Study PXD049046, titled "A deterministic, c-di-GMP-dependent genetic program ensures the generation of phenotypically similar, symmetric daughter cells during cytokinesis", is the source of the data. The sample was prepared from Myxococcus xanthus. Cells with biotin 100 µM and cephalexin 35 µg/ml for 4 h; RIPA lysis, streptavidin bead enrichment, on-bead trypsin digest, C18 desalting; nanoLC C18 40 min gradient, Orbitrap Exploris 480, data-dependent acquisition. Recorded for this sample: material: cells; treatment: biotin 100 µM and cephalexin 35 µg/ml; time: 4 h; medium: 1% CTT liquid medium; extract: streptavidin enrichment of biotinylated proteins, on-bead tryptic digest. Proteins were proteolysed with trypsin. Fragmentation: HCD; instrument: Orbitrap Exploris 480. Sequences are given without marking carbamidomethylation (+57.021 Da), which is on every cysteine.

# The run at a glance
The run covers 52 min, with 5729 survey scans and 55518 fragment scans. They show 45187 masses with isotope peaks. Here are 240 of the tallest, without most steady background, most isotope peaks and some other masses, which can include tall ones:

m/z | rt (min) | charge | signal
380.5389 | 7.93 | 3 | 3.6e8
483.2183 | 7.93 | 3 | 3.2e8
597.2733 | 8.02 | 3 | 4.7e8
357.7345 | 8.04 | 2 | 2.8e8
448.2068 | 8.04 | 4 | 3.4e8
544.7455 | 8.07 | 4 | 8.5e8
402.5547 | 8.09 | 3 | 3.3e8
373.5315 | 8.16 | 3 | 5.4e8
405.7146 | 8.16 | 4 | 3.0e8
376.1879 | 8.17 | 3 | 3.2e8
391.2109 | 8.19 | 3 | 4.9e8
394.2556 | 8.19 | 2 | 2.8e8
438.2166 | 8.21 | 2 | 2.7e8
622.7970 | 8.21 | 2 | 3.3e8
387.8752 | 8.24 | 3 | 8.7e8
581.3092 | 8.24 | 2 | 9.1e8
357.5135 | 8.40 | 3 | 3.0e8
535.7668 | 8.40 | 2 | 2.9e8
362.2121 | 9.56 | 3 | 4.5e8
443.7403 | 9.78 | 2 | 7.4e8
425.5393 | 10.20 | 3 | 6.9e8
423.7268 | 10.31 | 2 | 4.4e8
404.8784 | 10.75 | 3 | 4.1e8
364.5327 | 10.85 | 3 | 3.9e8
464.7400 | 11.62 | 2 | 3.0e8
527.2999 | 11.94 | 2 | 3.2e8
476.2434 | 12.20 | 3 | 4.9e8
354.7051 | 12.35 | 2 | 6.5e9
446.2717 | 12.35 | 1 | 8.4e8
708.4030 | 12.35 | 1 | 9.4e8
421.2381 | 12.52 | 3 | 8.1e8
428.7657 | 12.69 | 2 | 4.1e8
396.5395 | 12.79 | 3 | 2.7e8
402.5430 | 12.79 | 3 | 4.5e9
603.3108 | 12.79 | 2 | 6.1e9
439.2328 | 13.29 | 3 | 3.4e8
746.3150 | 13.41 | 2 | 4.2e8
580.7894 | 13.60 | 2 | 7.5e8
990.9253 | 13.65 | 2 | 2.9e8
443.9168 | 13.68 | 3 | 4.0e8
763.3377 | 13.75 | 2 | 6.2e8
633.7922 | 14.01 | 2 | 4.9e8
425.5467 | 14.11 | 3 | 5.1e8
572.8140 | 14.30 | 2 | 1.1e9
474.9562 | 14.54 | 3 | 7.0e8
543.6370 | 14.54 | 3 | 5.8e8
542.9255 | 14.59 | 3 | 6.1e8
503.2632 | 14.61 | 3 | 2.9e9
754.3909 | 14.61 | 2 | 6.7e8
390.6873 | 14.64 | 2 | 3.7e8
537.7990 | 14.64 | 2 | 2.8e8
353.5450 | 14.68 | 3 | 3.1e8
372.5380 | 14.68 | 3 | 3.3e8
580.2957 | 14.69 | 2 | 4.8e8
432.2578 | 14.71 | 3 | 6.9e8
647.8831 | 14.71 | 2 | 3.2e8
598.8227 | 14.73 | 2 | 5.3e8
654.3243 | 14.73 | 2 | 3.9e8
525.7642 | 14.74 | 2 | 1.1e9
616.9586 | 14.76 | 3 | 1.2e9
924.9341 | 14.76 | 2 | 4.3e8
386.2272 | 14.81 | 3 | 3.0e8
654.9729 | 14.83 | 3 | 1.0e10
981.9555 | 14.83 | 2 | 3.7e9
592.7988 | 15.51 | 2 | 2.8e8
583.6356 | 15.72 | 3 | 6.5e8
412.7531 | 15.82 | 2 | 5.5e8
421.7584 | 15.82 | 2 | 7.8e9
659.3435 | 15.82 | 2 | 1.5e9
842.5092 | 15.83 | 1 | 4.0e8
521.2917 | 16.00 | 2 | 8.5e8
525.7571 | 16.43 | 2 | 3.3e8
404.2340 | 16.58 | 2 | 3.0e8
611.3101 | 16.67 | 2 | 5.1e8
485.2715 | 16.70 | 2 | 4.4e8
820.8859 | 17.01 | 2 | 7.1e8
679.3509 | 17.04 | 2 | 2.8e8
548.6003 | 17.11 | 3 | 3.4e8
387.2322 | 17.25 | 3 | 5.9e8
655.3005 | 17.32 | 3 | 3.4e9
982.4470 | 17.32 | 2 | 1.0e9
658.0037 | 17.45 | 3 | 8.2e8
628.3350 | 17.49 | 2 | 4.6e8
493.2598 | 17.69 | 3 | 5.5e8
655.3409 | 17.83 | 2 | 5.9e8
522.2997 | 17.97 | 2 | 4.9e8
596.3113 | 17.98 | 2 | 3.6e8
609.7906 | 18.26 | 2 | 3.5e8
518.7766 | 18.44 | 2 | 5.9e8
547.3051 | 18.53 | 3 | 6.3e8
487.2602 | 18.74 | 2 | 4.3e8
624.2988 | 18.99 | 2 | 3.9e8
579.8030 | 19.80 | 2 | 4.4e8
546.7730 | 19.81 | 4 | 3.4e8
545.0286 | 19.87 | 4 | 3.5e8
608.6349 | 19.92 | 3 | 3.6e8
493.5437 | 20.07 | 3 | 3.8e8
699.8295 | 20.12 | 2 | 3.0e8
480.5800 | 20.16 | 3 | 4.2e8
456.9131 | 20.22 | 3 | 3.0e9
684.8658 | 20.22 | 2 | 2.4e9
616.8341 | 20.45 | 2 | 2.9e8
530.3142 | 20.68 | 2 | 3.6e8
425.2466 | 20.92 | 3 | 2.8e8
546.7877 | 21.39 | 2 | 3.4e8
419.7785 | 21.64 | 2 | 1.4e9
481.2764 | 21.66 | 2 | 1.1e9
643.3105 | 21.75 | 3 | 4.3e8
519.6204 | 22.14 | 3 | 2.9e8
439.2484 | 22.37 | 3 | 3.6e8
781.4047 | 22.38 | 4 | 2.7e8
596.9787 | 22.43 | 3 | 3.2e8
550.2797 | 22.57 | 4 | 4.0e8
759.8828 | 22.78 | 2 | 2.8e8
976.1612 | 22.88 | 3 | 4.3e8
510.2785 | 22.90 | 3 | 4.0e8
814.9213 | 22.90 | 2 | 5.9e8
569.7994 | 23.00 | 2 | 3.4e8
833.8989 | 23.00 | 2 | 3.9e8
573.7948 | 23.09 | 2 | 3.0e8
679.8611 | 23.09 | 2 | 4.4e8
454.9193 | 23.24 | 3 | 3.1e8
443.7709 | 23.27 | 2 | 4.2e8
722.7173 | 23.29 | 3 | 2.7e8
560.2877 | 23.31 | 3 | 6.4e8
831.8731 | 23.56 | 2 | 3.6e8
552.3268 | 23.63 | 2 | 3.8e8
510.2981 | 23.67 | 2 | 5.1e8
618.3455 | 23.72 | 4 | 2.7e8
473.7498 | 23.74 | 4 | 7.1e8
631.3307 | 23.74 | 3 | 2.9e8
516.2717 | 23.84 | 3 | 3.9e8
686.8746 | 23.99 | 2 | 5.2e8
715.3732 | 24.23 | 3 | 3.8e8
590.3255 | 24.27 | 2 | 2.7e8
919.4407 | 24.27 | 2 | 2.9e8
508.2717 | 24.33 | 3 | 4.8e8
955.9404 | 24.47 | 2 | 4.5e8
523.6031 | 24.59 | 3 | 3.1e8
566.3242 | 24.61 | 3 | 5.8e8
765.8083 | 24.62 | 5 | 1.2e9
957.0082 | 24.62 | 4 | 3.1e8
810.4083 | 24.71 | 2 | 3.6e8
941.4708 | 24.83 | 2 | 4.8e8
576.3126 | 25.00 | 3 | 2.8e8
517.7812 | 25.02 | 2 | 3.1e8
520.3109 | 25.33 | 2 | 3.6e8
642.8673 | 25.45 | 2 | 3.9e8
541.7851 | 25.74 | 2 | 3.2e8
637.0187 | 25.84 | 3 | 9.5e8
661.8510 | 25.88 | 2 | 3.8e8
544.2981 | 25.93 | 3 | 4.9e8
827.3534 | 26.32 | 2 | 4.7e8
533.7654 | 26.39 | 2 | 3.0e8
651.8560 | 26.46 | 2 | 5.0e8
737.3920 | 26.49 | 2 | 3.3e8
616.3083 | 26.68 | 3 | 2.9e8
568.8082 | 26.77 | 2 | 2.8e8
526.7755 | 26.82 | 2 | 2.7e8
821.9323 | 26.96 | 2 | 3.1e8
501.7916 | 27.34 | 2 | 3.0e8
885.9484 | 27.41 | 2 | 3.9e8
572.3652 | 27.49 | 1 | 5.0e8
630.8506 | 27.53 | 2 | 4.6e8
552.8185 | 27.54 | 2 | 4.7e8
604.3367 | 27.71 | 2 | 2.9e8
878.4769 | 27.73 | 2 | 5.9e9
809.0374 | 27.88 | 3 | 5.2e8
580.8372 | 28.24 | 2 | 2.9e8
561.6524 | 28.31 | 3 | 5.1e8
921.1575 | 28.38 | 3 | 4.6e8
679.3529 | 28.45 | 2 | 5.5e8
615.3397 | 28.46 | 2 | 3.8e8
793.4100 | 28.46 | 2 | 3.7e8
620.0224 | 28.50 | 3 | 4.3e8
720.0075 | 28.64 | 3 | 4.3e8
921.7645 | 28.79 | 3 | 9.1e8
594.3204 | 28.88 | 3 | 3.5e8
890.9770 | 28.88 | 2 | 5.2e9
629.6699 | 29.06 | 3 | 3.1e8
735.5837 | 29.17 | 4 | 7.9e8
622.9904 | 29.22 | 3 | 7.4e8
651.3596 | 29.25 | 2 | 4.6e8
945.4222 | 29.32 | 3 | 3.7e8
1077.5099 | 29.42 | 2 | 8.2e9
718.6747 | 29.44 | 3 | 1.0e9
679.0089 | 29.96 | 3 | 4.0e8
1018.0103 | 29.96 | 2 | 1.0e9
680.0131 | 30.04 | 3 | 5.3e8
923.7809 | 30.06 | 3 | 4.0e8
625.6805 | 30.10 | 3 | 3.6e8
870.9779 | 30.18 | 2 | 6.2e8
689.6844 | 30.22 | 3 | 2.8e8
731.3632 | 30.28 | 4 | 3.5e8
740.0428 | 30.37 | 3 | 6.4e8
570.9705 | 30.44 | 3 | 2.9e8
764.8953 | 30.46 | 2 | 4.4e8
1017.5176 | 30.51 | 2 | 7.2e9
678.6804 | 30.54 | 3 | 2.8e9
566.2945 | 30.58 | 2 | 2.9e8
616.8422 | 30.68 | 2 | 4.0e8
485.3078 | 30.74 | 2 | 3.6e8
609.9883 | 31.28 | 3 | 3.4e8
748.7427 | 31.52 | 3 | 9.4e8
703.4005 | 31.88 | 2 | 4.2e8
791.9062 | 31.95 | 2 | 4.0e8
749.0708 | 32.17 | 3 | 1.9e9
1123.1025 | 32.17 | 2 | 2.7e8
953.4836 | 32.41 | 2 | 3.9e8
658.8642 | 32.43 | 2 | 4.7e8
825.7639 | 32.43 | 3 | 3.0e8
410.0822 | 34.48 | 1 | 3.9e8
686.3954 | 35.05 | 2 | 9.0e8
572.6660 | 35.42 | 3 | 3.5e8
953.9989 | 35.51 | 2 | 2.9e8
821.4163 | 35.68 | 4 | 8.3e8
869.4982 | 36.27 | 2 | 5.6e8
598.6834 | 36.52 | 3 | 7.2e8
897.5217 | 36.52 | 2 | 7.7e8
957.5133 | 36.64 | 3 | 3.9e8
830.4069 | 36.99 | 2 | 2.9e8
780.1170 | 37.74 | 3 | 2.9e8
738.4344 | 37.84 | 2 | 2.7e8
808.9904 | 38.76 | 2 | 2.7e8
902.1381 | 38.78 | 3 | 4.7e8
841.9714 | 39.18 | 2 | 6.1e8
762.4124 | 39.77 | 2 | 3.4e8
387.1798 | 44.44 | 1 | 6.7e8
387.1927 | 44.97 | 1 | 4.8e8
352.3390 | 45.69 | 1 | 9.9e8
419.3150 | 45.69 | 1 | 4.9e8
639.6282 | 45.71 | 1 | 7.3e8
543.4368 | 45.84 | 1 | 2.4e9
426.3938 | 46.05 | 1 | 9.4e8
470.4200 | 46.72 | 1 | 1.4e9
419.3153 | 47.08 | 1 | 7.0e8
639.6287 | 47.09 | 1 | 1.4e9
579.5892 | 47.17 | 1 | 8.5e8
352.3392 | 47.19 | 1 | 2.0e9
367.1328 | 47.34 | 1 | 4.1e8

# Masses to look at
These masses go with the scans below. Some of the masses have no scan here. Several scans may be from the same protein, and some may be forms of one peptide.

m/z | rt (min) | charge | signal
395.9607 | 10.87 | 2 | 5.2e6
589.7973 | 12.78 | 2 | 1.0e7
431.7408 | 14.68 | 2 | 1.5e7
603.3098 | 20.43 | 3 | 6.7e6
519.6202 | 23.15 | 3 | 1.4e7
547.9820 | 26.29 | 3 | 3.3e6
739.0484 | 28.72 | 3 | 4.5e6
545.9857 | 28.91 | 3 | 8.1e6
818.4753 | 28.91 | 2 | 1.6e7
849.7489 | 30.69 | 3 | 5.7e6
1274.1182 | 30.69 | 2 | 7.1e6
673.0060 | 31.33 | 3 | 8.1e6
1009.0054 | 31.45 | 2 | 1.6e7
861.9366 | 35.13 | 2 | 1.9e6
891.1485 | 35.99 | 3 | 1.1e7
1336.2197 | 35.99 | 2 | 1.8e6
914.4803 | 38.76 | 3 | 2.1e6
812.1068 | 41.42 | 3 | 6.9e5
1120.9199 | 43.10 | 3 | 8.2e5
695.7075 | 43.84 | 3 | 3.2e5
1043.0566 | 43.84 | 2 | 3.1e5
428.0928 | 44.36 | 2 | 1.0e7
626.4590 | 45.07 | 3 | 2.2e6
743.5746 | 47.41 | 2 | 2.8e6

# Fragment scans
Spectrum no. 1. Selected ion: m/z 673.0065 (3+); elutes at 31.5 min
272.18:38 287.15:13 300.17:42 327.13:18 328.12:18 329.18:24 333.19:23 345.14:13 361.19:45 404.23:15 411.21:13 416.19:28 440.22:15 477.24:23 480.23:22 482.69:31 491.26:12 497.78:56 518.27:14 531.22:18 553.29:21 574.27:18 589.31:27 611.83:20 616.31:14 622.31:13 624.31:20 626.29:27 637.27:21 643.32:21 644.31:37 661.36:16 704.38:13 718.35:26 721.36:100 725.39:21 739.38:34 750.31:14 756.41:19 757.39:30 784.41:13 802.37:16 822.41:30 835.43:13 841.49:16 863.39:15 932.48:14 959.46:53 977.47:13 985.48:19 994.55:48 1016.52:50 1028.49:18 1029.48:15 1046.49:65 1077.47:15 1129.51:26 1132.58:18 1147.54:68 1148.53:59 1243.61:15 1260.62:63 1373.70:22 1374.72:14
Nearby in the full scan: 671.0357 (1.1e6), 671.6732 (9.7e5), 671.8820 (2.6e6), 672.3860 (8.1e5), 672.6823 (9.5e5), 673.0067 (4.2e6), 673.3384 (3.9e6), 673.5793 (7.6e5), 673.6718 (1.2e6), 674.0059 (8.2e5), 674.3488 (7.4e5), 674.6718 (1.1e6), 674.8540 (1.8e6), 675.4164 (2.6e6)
Call: ITDSLAAGVGFYTPFGASSR
Estimated probability: 0.65
Other possibilities: LTDSLAAGVGFYTPFGASSR (prob. 0.25)
The sequence fits with Ile and with Leu.
Peak annotations for the leading candidate: 477.24 [y5], 624.31 [y6], 721.36 [y7], 361.19 [y7++], 822.41 [y8], 985.48 [y9], 835.43 [y17-H2O++]

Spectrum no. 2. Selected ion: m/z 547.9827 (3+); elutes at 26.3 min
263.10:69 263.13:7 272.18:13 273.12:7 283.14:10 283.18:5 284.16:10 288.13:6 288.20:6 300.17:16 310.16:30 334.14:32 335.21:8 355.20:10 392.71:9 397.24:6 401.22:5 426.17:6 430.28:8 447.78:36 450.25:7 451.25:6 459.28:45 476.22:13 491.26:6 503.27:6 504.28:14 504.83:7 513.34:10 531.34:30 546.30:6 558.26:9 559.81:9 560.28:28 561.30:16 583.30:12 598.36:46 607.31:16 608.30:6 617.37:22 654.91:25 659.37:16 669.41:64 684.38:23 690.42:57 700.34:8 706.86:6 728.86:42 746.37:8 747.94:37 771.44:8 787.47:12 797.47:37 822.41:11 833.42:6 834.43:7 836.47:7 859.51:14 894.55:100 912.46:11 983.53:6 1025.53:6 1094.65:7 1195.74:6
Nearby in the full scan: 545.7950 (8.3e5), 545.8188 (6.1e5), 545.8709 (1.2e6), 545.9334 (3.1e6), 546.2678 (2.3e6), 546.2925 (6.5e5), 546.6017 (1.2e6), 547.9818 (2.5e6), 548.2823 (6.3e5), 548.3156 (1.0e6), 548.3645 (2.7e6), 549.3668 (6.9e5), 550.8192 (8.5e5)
Call: FDALTSLPKPIQGVR
Estimated probability: 0.99
Peak annotations: 669.41 [y6], 335.21 [y6++], 894.55 [y8], 447.78 [y8++], 598.36 [y11++], 654.91 [y12++], 690.42 [y13++], 747.94 [y14++], 263.10 [b2], 334.14 [b3]

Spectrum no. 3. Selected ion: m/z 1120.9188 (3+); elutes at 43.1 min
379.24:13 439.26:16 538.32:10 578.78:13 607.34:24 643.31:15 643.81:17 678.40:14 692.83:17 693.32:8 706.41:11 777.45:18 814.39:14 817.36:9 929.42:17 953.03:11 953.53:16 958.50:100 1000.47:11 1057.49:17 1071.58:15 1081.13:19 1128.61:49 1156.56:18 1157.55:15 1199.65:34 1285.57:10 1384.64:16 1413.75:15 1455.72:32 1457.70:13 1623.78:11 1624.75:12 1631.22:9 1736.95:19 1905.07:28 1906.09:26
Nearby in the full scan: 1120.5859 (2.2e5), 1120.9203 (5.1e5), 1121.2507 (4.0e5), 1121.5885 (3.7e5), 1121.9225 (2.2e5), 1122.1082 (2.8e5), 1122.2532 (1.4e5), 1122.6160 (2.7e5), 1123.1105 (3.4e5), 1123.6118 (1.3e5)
Call: no confident match

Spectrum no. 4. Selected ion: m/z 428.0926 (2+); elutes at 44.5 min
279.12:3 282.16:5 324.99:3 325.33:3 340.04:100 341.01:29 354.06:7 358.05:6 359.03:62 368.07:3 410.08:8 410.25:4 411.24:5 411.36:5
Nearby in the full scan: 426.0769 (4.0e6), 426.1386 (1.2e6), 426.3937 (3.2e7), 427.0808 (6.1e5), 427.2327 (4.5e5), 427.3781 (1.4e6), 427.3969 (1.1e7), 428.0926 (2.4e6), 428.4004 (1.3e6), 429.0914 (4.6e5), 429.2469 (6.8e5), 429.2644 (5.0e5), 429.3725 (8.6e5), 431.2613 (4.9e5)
Call: no peptide assigned

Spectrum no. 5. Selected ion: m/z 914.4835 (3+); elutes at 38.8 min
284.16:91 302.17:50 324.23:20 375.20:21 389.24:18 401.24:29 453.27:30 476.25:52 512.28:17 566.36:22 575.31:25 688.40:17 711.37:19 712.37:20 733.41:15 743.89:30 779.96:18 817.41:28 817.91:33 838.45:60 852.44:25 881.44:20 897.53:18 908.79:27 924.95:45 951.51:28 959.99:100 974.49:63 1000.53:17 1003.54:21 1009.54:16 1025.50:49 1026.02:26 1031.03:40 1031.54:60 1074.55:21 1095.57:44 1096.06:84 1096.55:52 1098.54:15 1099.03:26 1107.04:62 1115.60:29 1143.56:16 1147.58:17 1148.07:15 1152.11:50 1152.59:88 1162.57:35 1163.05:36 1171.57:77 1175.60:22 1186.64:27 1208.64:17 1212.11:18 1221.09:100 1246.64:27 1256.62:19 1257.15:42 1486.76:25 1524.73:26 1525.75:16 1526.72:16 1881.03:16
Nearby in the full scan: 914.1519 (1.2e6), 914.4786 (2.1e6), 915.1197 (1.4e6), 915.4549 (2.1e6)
Call: AGVPLLEIVSQPDLRDADEAVEYLK at M+1
Estimated probability: 0.90
Peak annotations: 711.37 [y12++], 817.41 [y14++], 881.44 [y15++], 924.95 [y16++], 974.49 [y17++], 1031.03 [y18++], 1152.11 [y20++], 1208.64 [y21++], 1257.15 [y22++], 838.45 [y22+++], 817.91 [y14++ isotope], 1031.54 [y18++ isotope]

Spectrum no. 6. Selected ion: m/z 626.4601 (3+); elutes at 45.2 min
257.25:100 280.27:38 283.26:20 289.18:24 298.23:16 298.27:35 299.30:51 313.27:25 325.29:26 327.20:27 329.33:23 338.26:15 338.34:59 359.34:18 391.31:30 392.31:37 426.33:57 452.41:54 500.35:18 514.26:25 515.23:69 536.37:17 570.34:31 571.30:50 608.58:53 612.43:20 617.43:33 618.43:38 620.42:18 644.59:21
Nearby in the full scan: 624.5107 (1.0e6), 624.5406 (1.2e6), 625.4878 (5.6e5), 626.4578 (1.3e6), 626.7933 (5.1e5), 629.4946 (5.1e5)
Call: no peptide assigned

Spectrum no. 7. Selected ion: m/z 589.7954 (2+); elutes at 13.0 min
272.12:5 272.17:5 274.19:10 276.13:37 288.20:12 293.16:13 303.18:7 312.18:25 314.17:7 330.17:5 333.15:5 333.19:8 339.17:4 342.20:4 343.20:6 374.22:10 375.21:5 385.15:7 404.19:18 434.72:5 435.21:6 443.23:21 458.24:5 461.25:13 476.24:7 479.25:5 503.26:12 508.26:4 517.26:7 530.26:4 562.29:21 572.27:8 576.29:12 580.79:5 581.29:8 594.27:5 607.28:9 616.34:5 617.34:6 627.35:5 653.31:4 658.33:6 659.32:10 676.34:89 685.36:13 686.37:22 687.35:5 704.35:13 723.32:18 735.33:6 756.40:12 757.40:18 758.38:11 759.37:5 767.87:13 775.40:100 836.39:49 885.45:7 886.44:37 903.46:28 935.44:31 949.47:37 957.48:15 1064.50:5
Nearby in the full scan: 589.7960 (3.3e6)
Call: AGFQVNTQSAR
Estimated probability: 0.90
Peak annotations: 333.19 [y3], 461.25 [y4], 562.29 [y5], 676.34 [y6], 775.40 [y7], 903.46 [y8], 276.13 [b3], 404.19 [b4], 503.26 [b5], 443.23 [y4-H2O], 658.33 [y6-H2O], 659.32 [y6-NH3], 757.40 [y7-H2O], 758.38 [y7-NH3], 885.45 [y8-H2O], 886.44 [y8-NH3], 517.26 [y9-NH3++], 580.79 [precursor-H2O++], 581.29 [precursor-NH3++]

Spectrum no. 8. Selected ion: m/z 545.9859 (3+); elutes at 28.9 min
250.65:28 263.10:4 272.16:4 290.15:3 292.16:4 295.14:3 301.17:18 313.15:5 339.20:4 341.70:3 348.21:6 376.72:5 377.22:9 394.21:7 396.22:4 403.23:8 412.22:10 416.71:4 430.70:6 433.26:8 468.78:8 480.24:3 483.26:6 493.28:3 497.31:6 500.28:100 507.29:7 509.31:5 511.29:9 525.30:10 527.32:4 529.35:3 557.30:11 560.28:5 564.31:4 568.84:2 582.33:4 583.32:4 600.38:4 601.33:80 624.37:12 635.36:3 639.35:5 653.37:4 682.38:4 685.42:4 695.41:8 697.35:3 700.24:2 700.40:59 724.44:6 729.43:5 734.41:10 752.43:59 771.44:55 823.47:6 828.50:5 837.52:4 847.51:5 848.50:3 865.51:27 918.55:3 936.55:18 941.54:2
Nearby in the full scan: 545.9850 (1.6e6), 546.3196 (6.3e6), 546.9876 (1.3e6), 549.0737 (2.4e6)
Call: LPQSVVAGIAVTPLDR
Estimated probability: 0.95
Peak annotations: 290.15 [y2], 403.23 [y3], 500.28 [y4], 250.65 [y4++], 601.33 [y5], 301.17 [y5++], 700.40 [y6], 771.44 [y7], 941.54 [y9], 339.20 [b3], 525.30 [b5], 624.37 [b6], 695.41 [b7], 752.43 [b8], 865.51 [b9], 936.55 [b10], 483.26 [y4-NH3], 583.32 [y5-H2O], 292.16 [y5-H2O++], 682.38 [y6-H2O], 341.70 [y6-H2O++], 377.22 [y7-H2O++], 507.29 [b5-H2O], 734.41 [b8-H2O], 847.51 [b9-H2O], 497.31 [a5], 724.44 [a8], 837.52 [a9], 272.16 [internal-AVT], 295.14 [internal-PQS-H2O], 313.15 [internal-PQS], 412.22 [internal-PQSV], 511.29 [internal-PQSVV], 582.33 [internal-PQSVVA]

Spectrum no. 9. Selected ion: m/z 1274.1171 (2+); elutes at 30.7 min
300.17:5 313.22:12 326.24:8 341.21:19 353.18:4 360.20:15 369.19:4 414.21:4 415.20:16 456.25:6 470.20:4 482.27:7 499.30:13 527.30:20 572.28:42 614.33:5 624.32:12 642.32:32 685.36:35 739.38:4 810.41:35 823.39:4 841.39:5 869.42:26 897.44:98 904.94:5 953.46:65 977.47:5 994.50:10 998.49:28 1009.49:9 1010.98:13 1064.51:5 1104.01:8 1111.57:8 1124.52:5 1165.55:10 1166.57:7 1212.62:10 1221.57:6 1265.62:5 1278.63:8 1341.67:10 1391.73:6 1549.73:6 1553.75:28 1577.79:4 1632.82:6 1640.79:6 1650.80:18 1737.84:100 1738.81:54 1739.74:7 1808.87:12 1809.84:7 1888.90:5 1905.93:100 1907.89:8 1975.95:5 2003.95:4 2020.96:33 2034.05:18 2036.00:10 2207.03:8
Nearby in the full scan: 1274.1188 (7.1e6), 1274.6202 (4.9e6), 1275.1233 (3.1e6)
Call: AGVLWDPAPSPDETLTPDLPDANR
Estimated probability: 0.99
Peak annotations: 360.20 [y3], 572.28 [y5], 685.36 [y6], 897.44 [y8], 998.49 [y9], 1111.57 [y10], 1212.62 [y11], 1341.67 [y12], 1553.75 [y14], 1640.79 [y15], 1737.84 [y16], 869.42 [y16++], 1808.87 [y17], 904.94 [y17++], 1905.93 [y18], 953.46 [y18++], 2020.96 [y19], 1010.98 [y19++], 2207.03 [y20], 1104.01 [y20++], 527.30 [b5], 642.32 [b6], 739.38 [b7], 810.41 [b8], 994.50 [b10], 1650.80 [b16], 1975.95 [b19], 1888.90 [y18-NH3], 499.30 [a5], 614.33 [a6], 300.17 [internal-LW], 353.18 [internal-PAPS], 415.20 [internal-LWD], 470.20 [internal-WDPA]

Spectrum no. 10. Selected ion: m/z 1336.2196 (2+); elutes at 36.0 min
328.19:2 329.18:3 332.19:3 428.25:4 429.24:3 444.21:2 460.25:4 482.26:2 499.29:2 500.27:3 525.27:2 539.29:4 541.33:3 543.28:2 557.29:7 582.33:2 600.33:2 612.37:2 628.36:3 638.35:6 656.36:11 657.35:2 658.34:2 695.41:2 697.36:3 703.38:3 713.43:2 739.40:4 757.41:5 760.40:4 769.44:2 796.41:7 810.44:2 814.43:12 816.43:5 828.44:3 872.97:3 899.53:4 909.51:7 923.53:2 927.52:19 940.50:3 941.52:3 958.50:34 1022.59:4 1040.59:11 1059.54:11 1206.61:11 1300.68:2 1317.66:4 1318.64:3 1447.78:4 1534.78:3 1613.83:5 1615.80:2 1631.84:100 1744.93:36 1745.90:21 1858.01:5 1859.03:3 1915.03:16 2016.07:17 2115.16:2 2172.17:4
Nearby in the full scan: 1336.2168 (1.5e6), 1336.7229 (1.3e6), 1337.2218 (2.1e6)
Call: LDVTAGVTGILPSLQFTPTGGSVQGQK
Estimated probability: 0.99
Peak annotations: 332.19 [y3], 460.25 [y4], 703.38 [y7], 760.40 [y8], 958.50 [y10], 1059.54 [y11], 1206.61 [y12], 1447.78 [y14], 1534.78 [y15], 1631.84 [y16], 816.43 [y16++], 1744.93 [y17], 872.97 [y17++], 1858.01 [y18], 1915.03 [y19], 2016.07 [y20], 2115.16 [y21], 2172.17 [y22], 328.19 [b3], 429.24 [b4], 500.27 [b5], 557.29 [b6], 656.36 [b7], 757.41 [b8], 814.43 [b9], 927.52 [b10], 1040.59 [b11], 940.50 [y10-H2O], 1317.66 [y13-NH3], 1613.83 [y16-H2O], 482.26 [b5-H2O], 539.29 [b6-H2O], 638.35 [b7-H2O], 739.40 [b8-H2O], 796.41 [b9-H2O], 909.51 [b10-H2O], 1022.59 [b11-H2O], 628.36 [a7], 329.18 [internal-SLQ]

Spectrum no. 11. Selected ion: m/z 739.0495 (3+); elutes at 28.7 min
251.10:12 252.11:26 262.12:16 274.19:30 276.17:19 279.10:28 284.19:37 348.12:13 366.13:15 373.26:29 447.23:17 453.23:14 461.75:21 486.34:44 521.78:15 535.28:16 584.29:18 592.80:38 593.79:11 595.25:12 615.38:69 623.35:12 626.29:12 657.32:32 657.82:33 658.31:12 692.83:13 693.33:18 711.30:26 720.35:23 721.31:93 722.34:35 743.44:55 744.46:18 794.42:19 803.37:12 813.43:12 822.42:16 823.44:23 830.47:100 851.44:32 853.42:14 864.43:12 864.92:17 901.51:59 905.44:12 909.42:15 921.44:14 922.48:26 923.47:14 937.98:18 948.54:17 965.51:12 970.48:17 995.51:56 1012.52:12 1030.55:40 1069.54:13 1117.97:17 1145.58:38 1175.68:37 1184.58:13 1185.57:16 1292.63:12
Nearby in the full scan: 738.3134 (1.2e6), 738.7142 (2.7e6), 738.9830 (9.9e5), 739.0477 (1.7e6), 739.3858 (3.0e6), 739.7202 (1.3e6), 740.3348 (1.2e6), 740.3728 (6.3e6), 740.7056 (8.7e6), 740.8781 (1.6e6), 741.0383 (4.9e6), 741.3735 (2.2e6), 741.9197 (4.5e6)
Call: unassigned
Seems to contain ions of: KFPHLNANFDEASQELVVR (3+, m/z 738.71): 274.19 [y2], 276.17 [b2], 373.26 [y3], 486.34 [y4], 615.38 [y5], 743.44 [y6], 830.47 [y7], 901.51 [y8], 1030.55 [y9], 1145.58 [y10], 1184.58 [b10]

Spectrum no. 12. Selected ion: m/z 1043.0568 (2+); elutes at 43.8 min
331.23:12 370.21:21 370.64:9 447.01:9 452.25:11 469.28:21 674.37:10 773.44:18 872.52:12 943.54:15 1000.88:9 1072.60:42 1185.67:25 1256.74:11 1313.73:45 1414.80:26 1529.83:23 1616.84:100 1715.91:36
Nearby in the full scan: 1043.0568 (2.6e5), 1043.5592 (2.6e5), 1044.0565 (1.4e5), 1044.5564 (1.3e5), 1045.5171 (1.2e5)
Call: GLAQVSDTGAIEAVVDDILAK
Estimated probability: 0.99
Peak annotations: 331.23 [y3], 674.37 [y6], 773.44 [y7], 872.52 [y8], 943.54 [y9], 1072.60 [y10], 1185.67 [y11], 1313.73 [y13], 1414.80 [y14], 1529.83 [y15], 1616.84 [y16], 1715.91 [y17], 370.21 [b4], 469.28 [b5], 452.25 [b5-NH3]

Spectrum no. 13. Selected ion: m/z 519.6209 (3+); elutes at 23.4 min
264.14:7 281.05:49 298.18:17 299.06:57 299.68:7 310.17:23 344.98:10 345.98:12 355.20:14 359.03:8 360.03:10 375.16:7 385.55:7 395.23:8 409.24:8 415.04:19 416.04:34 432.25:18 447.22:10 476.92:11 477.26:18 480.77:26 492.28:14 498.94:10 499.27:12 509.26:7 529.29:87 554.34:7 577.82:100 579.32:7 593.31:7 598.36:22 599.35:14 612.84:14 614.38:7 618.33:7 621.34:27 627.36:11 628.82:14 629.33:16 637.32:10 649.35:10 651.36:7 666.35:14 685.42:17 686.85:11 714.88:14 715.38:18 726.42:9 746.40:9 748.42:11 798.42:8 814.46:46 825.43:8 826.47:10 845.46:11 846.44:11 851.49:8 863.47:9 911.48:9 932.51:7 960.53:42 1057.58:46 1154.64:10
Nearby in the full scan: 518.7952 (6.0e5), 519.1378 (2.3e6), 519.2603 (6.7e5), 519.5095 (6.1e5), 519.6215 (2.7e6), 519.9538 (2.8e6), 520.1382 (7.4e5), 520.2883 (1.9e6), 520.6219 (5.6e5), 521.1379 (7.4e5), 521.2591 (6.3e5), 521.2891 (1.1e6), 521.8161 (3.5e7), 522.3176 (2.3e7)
Call: TTLSPPPHVFAVYK
Estimated probability: 0.99
Peak annotations: 310.17 [y2], 409.24 [y3], 627.36 [y5], 726.42 [y6], 863.47 [y7], 432.25 [y7++], 960.53 [y8], 480.77 [y8++], 1057.58 [y9], 529.29 [y9++], 1154.64 [y10], 577.82 [y10++], 621.34 [y11++], 355.20 [y6-NH3++], 846.44 [y7-NH3], 298.18 [b3-H2O], 579.32 [b6-H2O], 395.23 [internal-LSPP], 649.35 [internal-PPHVFA], 651.36 [internal-PHVFAV]

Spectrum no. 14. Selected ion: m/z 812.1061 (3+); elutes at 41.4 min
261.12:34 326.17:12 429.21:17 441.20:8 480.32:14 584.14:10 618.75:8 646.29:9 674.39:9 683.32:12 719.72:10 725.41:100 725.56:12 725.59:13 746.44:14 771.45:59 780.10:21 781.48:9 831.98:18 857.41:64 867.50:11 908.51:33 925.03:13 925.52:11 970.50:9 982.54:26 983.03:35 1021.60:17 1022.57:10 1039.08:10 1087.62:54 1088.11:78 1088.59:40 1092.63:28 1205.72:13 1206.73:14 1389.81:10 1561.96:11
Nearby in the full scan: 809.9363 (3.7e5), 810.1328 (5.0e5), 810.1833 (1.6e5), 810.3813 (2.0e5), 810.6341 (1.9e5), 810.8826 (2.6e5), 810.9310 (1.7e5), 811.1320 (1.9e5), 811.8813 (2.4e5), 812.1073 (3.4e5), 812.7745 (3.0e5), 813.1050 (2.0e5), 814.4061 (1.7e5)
Call: PYPLDDATATALIALHPWVLTR
Estimated probability: 0.99
Peak annotations: 674.39 [y5], 771.45 [y6], 908.51 [y7], 1021.60 [y8], 1092.63 [y9], 1205.72 [y10], 1389.81 [y12], 781.48 [y14++], 831.98 [y15++], 867.50 [y16++], 925.03 [y17++], 982.54 [y18++], 1039.08 [y19++], 1087.62 [y20++], 725.41 [y20+++], 261.12 [b2], 326.17 [internal-PLD], 441.20 [internal-PLDD], 983.03 [y18++ isotope], 1206.73 [y10 isotope]

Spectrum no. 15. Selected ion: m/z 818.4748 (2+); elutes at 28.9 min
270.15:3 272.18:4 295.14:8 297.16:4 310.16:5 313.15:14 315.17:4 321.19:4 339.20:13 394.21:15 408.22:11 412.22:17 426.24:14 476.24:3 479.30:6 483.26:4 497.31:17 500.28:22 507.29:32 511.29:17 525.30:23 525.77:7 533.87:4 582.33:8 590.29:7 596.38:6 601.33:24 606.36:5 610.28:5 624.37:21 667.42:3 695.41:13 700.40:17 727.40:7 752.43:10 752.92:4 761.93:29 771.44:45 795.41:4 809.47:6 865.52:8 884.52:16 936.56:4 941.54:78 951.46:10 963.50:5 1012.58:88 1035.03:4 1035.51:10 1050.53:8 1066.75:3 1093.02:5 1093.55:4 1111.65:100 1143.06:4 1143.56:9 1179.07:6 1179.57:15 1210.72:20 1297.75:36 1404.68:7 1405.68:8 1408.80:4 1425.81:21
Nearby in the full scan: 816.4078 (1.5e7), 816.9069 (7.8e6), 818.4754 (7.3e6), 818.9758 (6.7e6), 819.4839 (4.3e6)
Same neutral mass as scan 8, at another charge and at about the same time. Recurring here: that scan's b8, b9, b10, y4, y5, y6, y7 and y9.
Call: LPQSVVAGIAVTPLDR
Estimated probability: 0.99
Peak annotations: 500.28 [y4], 601.33 [y5], 700.40 [y6], 771.44 [y7], 884.52 [y8], 941.54 [y9], 1012.58 [y10], 1111.65 [y11], 1210.72 [y12], 1297.75 [y13], 1425.81 [y14], 761.93 [y15++], 339.20 [b3], 426.24 [b4], 525.30 [b5], 624.37 [b6], 695.41 [b7], 752.43 [b8], 865.52 [b9], 936.56 [b10], 483.26 [y4-NH3], 752.92 [y15-H2O++], 321.19 [b3-H2O], 408.22 [b4-H2O], 507.29 [b5-H2O], 606.36 [b6-H2O], 497.31 [a5], 596.38 [a6], 667.42 [a7], 809.47 [precursor-H2O++], 295.14 [internal-PQS-H2O], 297.16 [internal-QSV-H2O], 313.15 [internal-PQS], 315.17 [internal-QSV], 412.22 [internal-PQSV], 511.29 [internal-PQSVV], 582.33 [internal-PQSVVA]

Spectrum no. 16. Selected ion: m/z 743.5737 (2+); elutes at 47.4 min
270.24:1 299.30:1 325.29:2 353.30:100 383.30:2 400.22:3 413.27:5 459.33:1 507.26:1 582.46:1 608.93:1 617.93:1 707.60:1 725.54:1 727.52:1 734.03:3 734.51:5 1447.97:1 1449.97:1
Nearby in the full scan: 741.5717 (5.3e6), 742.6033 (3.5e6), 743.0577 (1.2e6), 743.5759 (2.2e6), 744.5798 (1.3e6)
Call: no reliable match

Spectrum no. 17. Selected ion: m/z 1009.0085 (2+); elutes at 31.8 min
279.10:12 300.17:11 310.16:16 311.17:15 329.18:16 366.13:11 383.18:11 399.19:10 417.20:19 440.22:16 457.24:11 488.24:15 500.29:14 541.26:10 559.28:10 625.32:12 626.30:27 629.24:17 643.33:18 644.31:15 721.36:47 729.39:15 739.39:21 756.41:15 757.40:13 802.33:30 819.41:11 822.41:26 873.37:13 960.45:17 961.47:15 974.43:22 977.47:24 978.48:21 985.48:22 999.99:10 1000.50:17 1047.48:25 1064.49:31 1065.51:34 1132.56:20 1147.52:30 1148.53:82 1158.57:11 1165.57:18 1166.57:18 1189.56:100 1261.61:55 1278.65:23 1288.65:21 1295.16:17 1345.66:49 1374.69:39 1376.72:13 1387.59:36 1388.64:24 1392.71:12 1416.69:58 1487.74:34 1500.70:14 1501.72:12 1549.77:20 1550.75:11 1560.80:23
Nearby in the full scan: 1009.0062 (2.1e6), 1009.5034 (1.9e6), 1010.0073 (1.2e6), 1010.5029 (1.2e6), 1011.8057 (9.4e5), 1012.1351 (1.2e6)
Call: ITDSLAAGVGFYTPFGASSR
Estimated probability: 0.70
Other possibilities: LTDSLAAGVGFYTPFGASSR (prob. 0.30)
The sequence fits with Ile and with Leu.
Peak annotations for the leading candidate: 721.36 [y7], 822.41 [y8], 985.48 [y9], 1132.56 [y10], 1189.56 [y11], 1288.65 [y12], 1345.66 [y13], 1416.69 [y14], 1487.74 [y15], 417.20 [b4], 729.39 [b8], 399.19 [b4-H2O], 1278.65 [b13-H2O], 999.99 [precursor-H2O++], 1000.50 [precursor-NH3++]

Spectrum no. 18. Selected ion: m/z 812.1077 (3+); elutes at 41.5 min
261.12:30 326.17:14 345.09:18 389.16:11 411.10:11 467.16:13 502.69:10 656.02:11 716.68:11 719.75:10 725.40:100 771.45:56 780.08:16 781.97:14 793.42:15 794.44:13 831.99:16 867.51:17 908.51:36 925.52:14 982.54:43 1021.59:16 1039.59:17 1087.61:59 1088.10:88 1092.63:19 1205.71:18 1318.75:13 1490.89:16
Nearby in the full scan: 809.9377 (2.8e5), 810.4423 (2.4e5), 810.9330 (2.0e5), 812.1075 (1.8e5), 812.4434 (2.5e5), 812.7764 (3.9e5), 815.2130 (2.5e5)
Same precursor as scan 14 and at about the same time. The peaks in common include that scan's y8, y9, y10, y15++, y16++, y18++, y20++ and y20+++.
Call: PYPLDDATATALIALHPWVLTR
Estimated probability: 0.90
Peak annotations: 771.45 [y6], 908.51 [y7], 1021.59 [y8], 1092.63 [y9], 1205.71 [y10], 1490.89 [y13], 831.99 [y15++], 867.51 [y16++], 982.54 [y18++], 1087.61 [y20++], 725.40 [y20+++], 261.12 [b2], 326.17 [internal-PLD]

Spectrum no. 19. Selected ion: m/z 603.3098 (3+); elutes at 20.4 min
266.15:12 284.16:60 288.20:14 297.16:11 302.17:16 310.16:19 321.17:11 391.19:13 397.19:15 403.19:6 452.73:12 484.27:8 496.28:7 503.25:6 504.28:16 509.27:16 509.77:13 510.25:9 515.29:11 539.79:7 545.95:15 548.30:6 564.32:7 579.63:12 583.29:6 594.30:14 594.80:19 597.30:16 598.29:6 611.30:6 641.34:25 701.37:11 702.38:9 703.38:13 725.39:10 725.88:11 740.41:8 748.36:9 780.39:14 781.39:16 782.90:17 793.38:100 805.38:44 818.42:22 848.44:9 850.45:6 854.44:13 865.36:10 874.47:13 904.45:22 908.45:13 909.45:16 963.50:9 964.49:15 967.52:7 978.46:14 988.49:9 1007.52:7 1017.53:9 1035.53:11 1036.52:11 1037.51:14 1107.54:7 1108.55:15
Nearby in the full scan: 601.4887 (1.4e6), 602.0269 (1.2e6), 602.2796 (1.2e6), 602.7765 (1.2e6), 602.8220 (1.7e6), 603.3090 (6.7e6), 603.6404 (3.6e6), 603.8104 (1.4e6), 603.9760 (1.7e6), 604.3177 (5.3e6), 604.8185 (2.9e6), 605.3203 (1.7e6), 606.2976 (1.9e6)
Call: ATADK(+226.08)QLNVHLSER
Estimated probability: 0.90
Peak annotations: 391.19 [y3], 504.28 [y4], 641.34 [y5], 321.17 [y5++], 740.41 [y6], 854.44 [y7], 967.52 [y8], 484.27 [y8++], 548.30 [y9++], 725.39 [y10++], 782.90 [y11++], 818.42 [y12++], 545.95 [y12+++], 579.63 [y13+++], 539.79 [y9-NH3++], 597.30 [precursor-H2O+++], 725.88 [y10++ isotope]

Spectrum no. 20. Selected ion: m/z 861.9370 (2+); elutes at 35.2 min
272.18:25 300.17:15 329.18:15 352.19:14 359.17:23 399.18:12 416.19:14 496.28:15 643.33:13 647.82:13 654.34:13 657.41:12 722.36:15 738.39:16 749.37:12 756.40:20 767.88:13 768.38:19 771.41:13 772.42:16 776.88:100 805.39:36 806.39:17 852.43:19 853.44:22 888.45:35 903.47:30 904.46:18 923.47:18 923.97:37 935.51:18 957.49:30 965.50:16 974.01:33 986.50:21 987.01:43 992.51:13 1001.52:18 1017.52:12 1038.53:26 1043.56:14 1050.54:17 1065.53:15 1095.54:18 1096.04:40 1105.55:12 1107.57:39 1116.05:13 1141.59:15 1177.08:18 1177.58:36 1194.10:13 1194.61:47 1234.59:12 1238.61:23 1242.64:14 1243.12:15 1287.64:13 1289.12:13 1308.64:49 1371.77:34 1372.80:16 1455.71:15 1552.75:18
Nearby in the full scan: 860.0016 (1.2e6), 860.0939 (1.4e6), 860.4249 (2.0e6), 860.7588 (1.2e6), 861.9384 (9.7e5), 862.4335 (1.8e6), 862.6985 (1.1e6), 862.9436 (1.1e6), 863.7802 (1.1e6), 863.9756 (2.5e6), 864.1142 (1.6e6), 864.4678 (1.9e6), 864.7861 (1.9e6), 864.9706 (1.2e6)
Call: AVPFNSGFMDQLLQR
Estimated probability: 0.99
Peak annotations: 657.41 [y5], 903.47 [y7], 1050.54 [y8], 1107.57 [y9], 1194.61 [y10], 1308.64 [y11], 1455.71 [y12], 1552.75 [y13], 776.88 [y13++], 1177.58 [y10-NH3], 767.88 [y13-H2O++], 768.38 [y13-NH3++], 359.17 [internal-PFN]

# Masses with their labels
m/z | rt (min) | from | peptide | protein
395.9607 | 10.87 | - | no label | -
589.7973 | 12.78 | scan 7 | AGFQVNTQSAR | ompP1
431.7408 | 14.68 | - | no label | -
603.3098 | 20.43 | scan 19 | ATADK(+226.08)QLNVHLSER | AAA family ATPase (A0AAE6FVJ3)
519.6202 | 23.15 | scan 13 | TTLSPPPHVFAVYK | ompP1
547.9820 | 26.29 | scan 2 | FDALTSLPKPIQGVR | Lipoprotein (Q1CVX8)
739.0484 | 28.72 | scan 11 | no label | -
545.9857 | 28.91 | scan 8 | LPQSVVAGIAVTPLDR | ompP1
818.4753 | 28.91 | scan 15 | LPQSVVAGIAVTPLDR | ompP1
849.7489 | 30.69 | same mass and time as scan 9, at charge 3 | AGVLWDPAPSPDETLTPDLPDANR | ompP1
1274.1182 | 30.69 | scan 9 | AGVLWDPAPSPDETLTPDLPDANR | ompP1
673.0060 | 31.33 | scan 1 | ITDSLAAGVGFYTPFGASSR (I or L uncertain) | ompP1
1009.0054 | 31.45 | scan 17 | ITDSLAAGVGFYTPFGASSR (I or L uncertain) | ompP1
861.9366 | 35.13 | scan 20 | AVPFNSGFMDQLLQR | AAA family ATPase (A0AAE6FVJ3)
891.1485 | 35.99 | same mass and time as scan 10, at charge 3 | LDVTAGVTGILPSLQFTPTGGSVQGQK | ompP1
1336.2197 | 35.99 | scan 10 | LDVTAGVTGILPSLQFTPTGGSVQGQK | ompP1
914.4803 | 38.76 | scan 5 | AGVPLLEIVSQPDLRDADEAVEYLK at M+1 | gatB
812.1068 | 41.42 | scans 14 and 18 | PYPLDDATATALIALHPWVLTR | Diguanylate cyclase (A0AAE6G3W7)
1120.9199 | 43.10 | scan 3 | no label | -
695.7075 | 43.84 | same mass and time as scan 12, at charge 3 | GLAQVSDTGAIEAVVDDILAK | gatB
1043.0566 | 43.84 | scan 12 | GLAQVSDTGAIEAVVDDILAK | gatB
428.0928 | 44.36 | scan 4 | no label | -
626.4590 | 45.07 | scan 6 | no label | -
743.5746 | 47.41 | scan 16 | no label | -

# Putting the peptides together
- Scans 1, 7, 8, 9, 10, 13, 15 and 17: 6 peptides of Long-chain fatty acid transporter (ompP1, Q6ZZC4). These scans cover residues 19-29, 60-120, 247-262 and 320-343 of its 397 residues.
- Scans 5 and 12: 2 peptides of Aspartyl/glutamyl-tRNA(Asn/Gln) amidotransferase subunit B (gatB, Q1DCA2). These scans cover residues 149-173 and 413-433 of its 479 residues.
- Scans 19 and 20: 2 peptides of AAA family ATPase (BHS09_01510, A0AAE6FVJ3). These scans cover residues 15-28 and 240-254 of its 511 residues.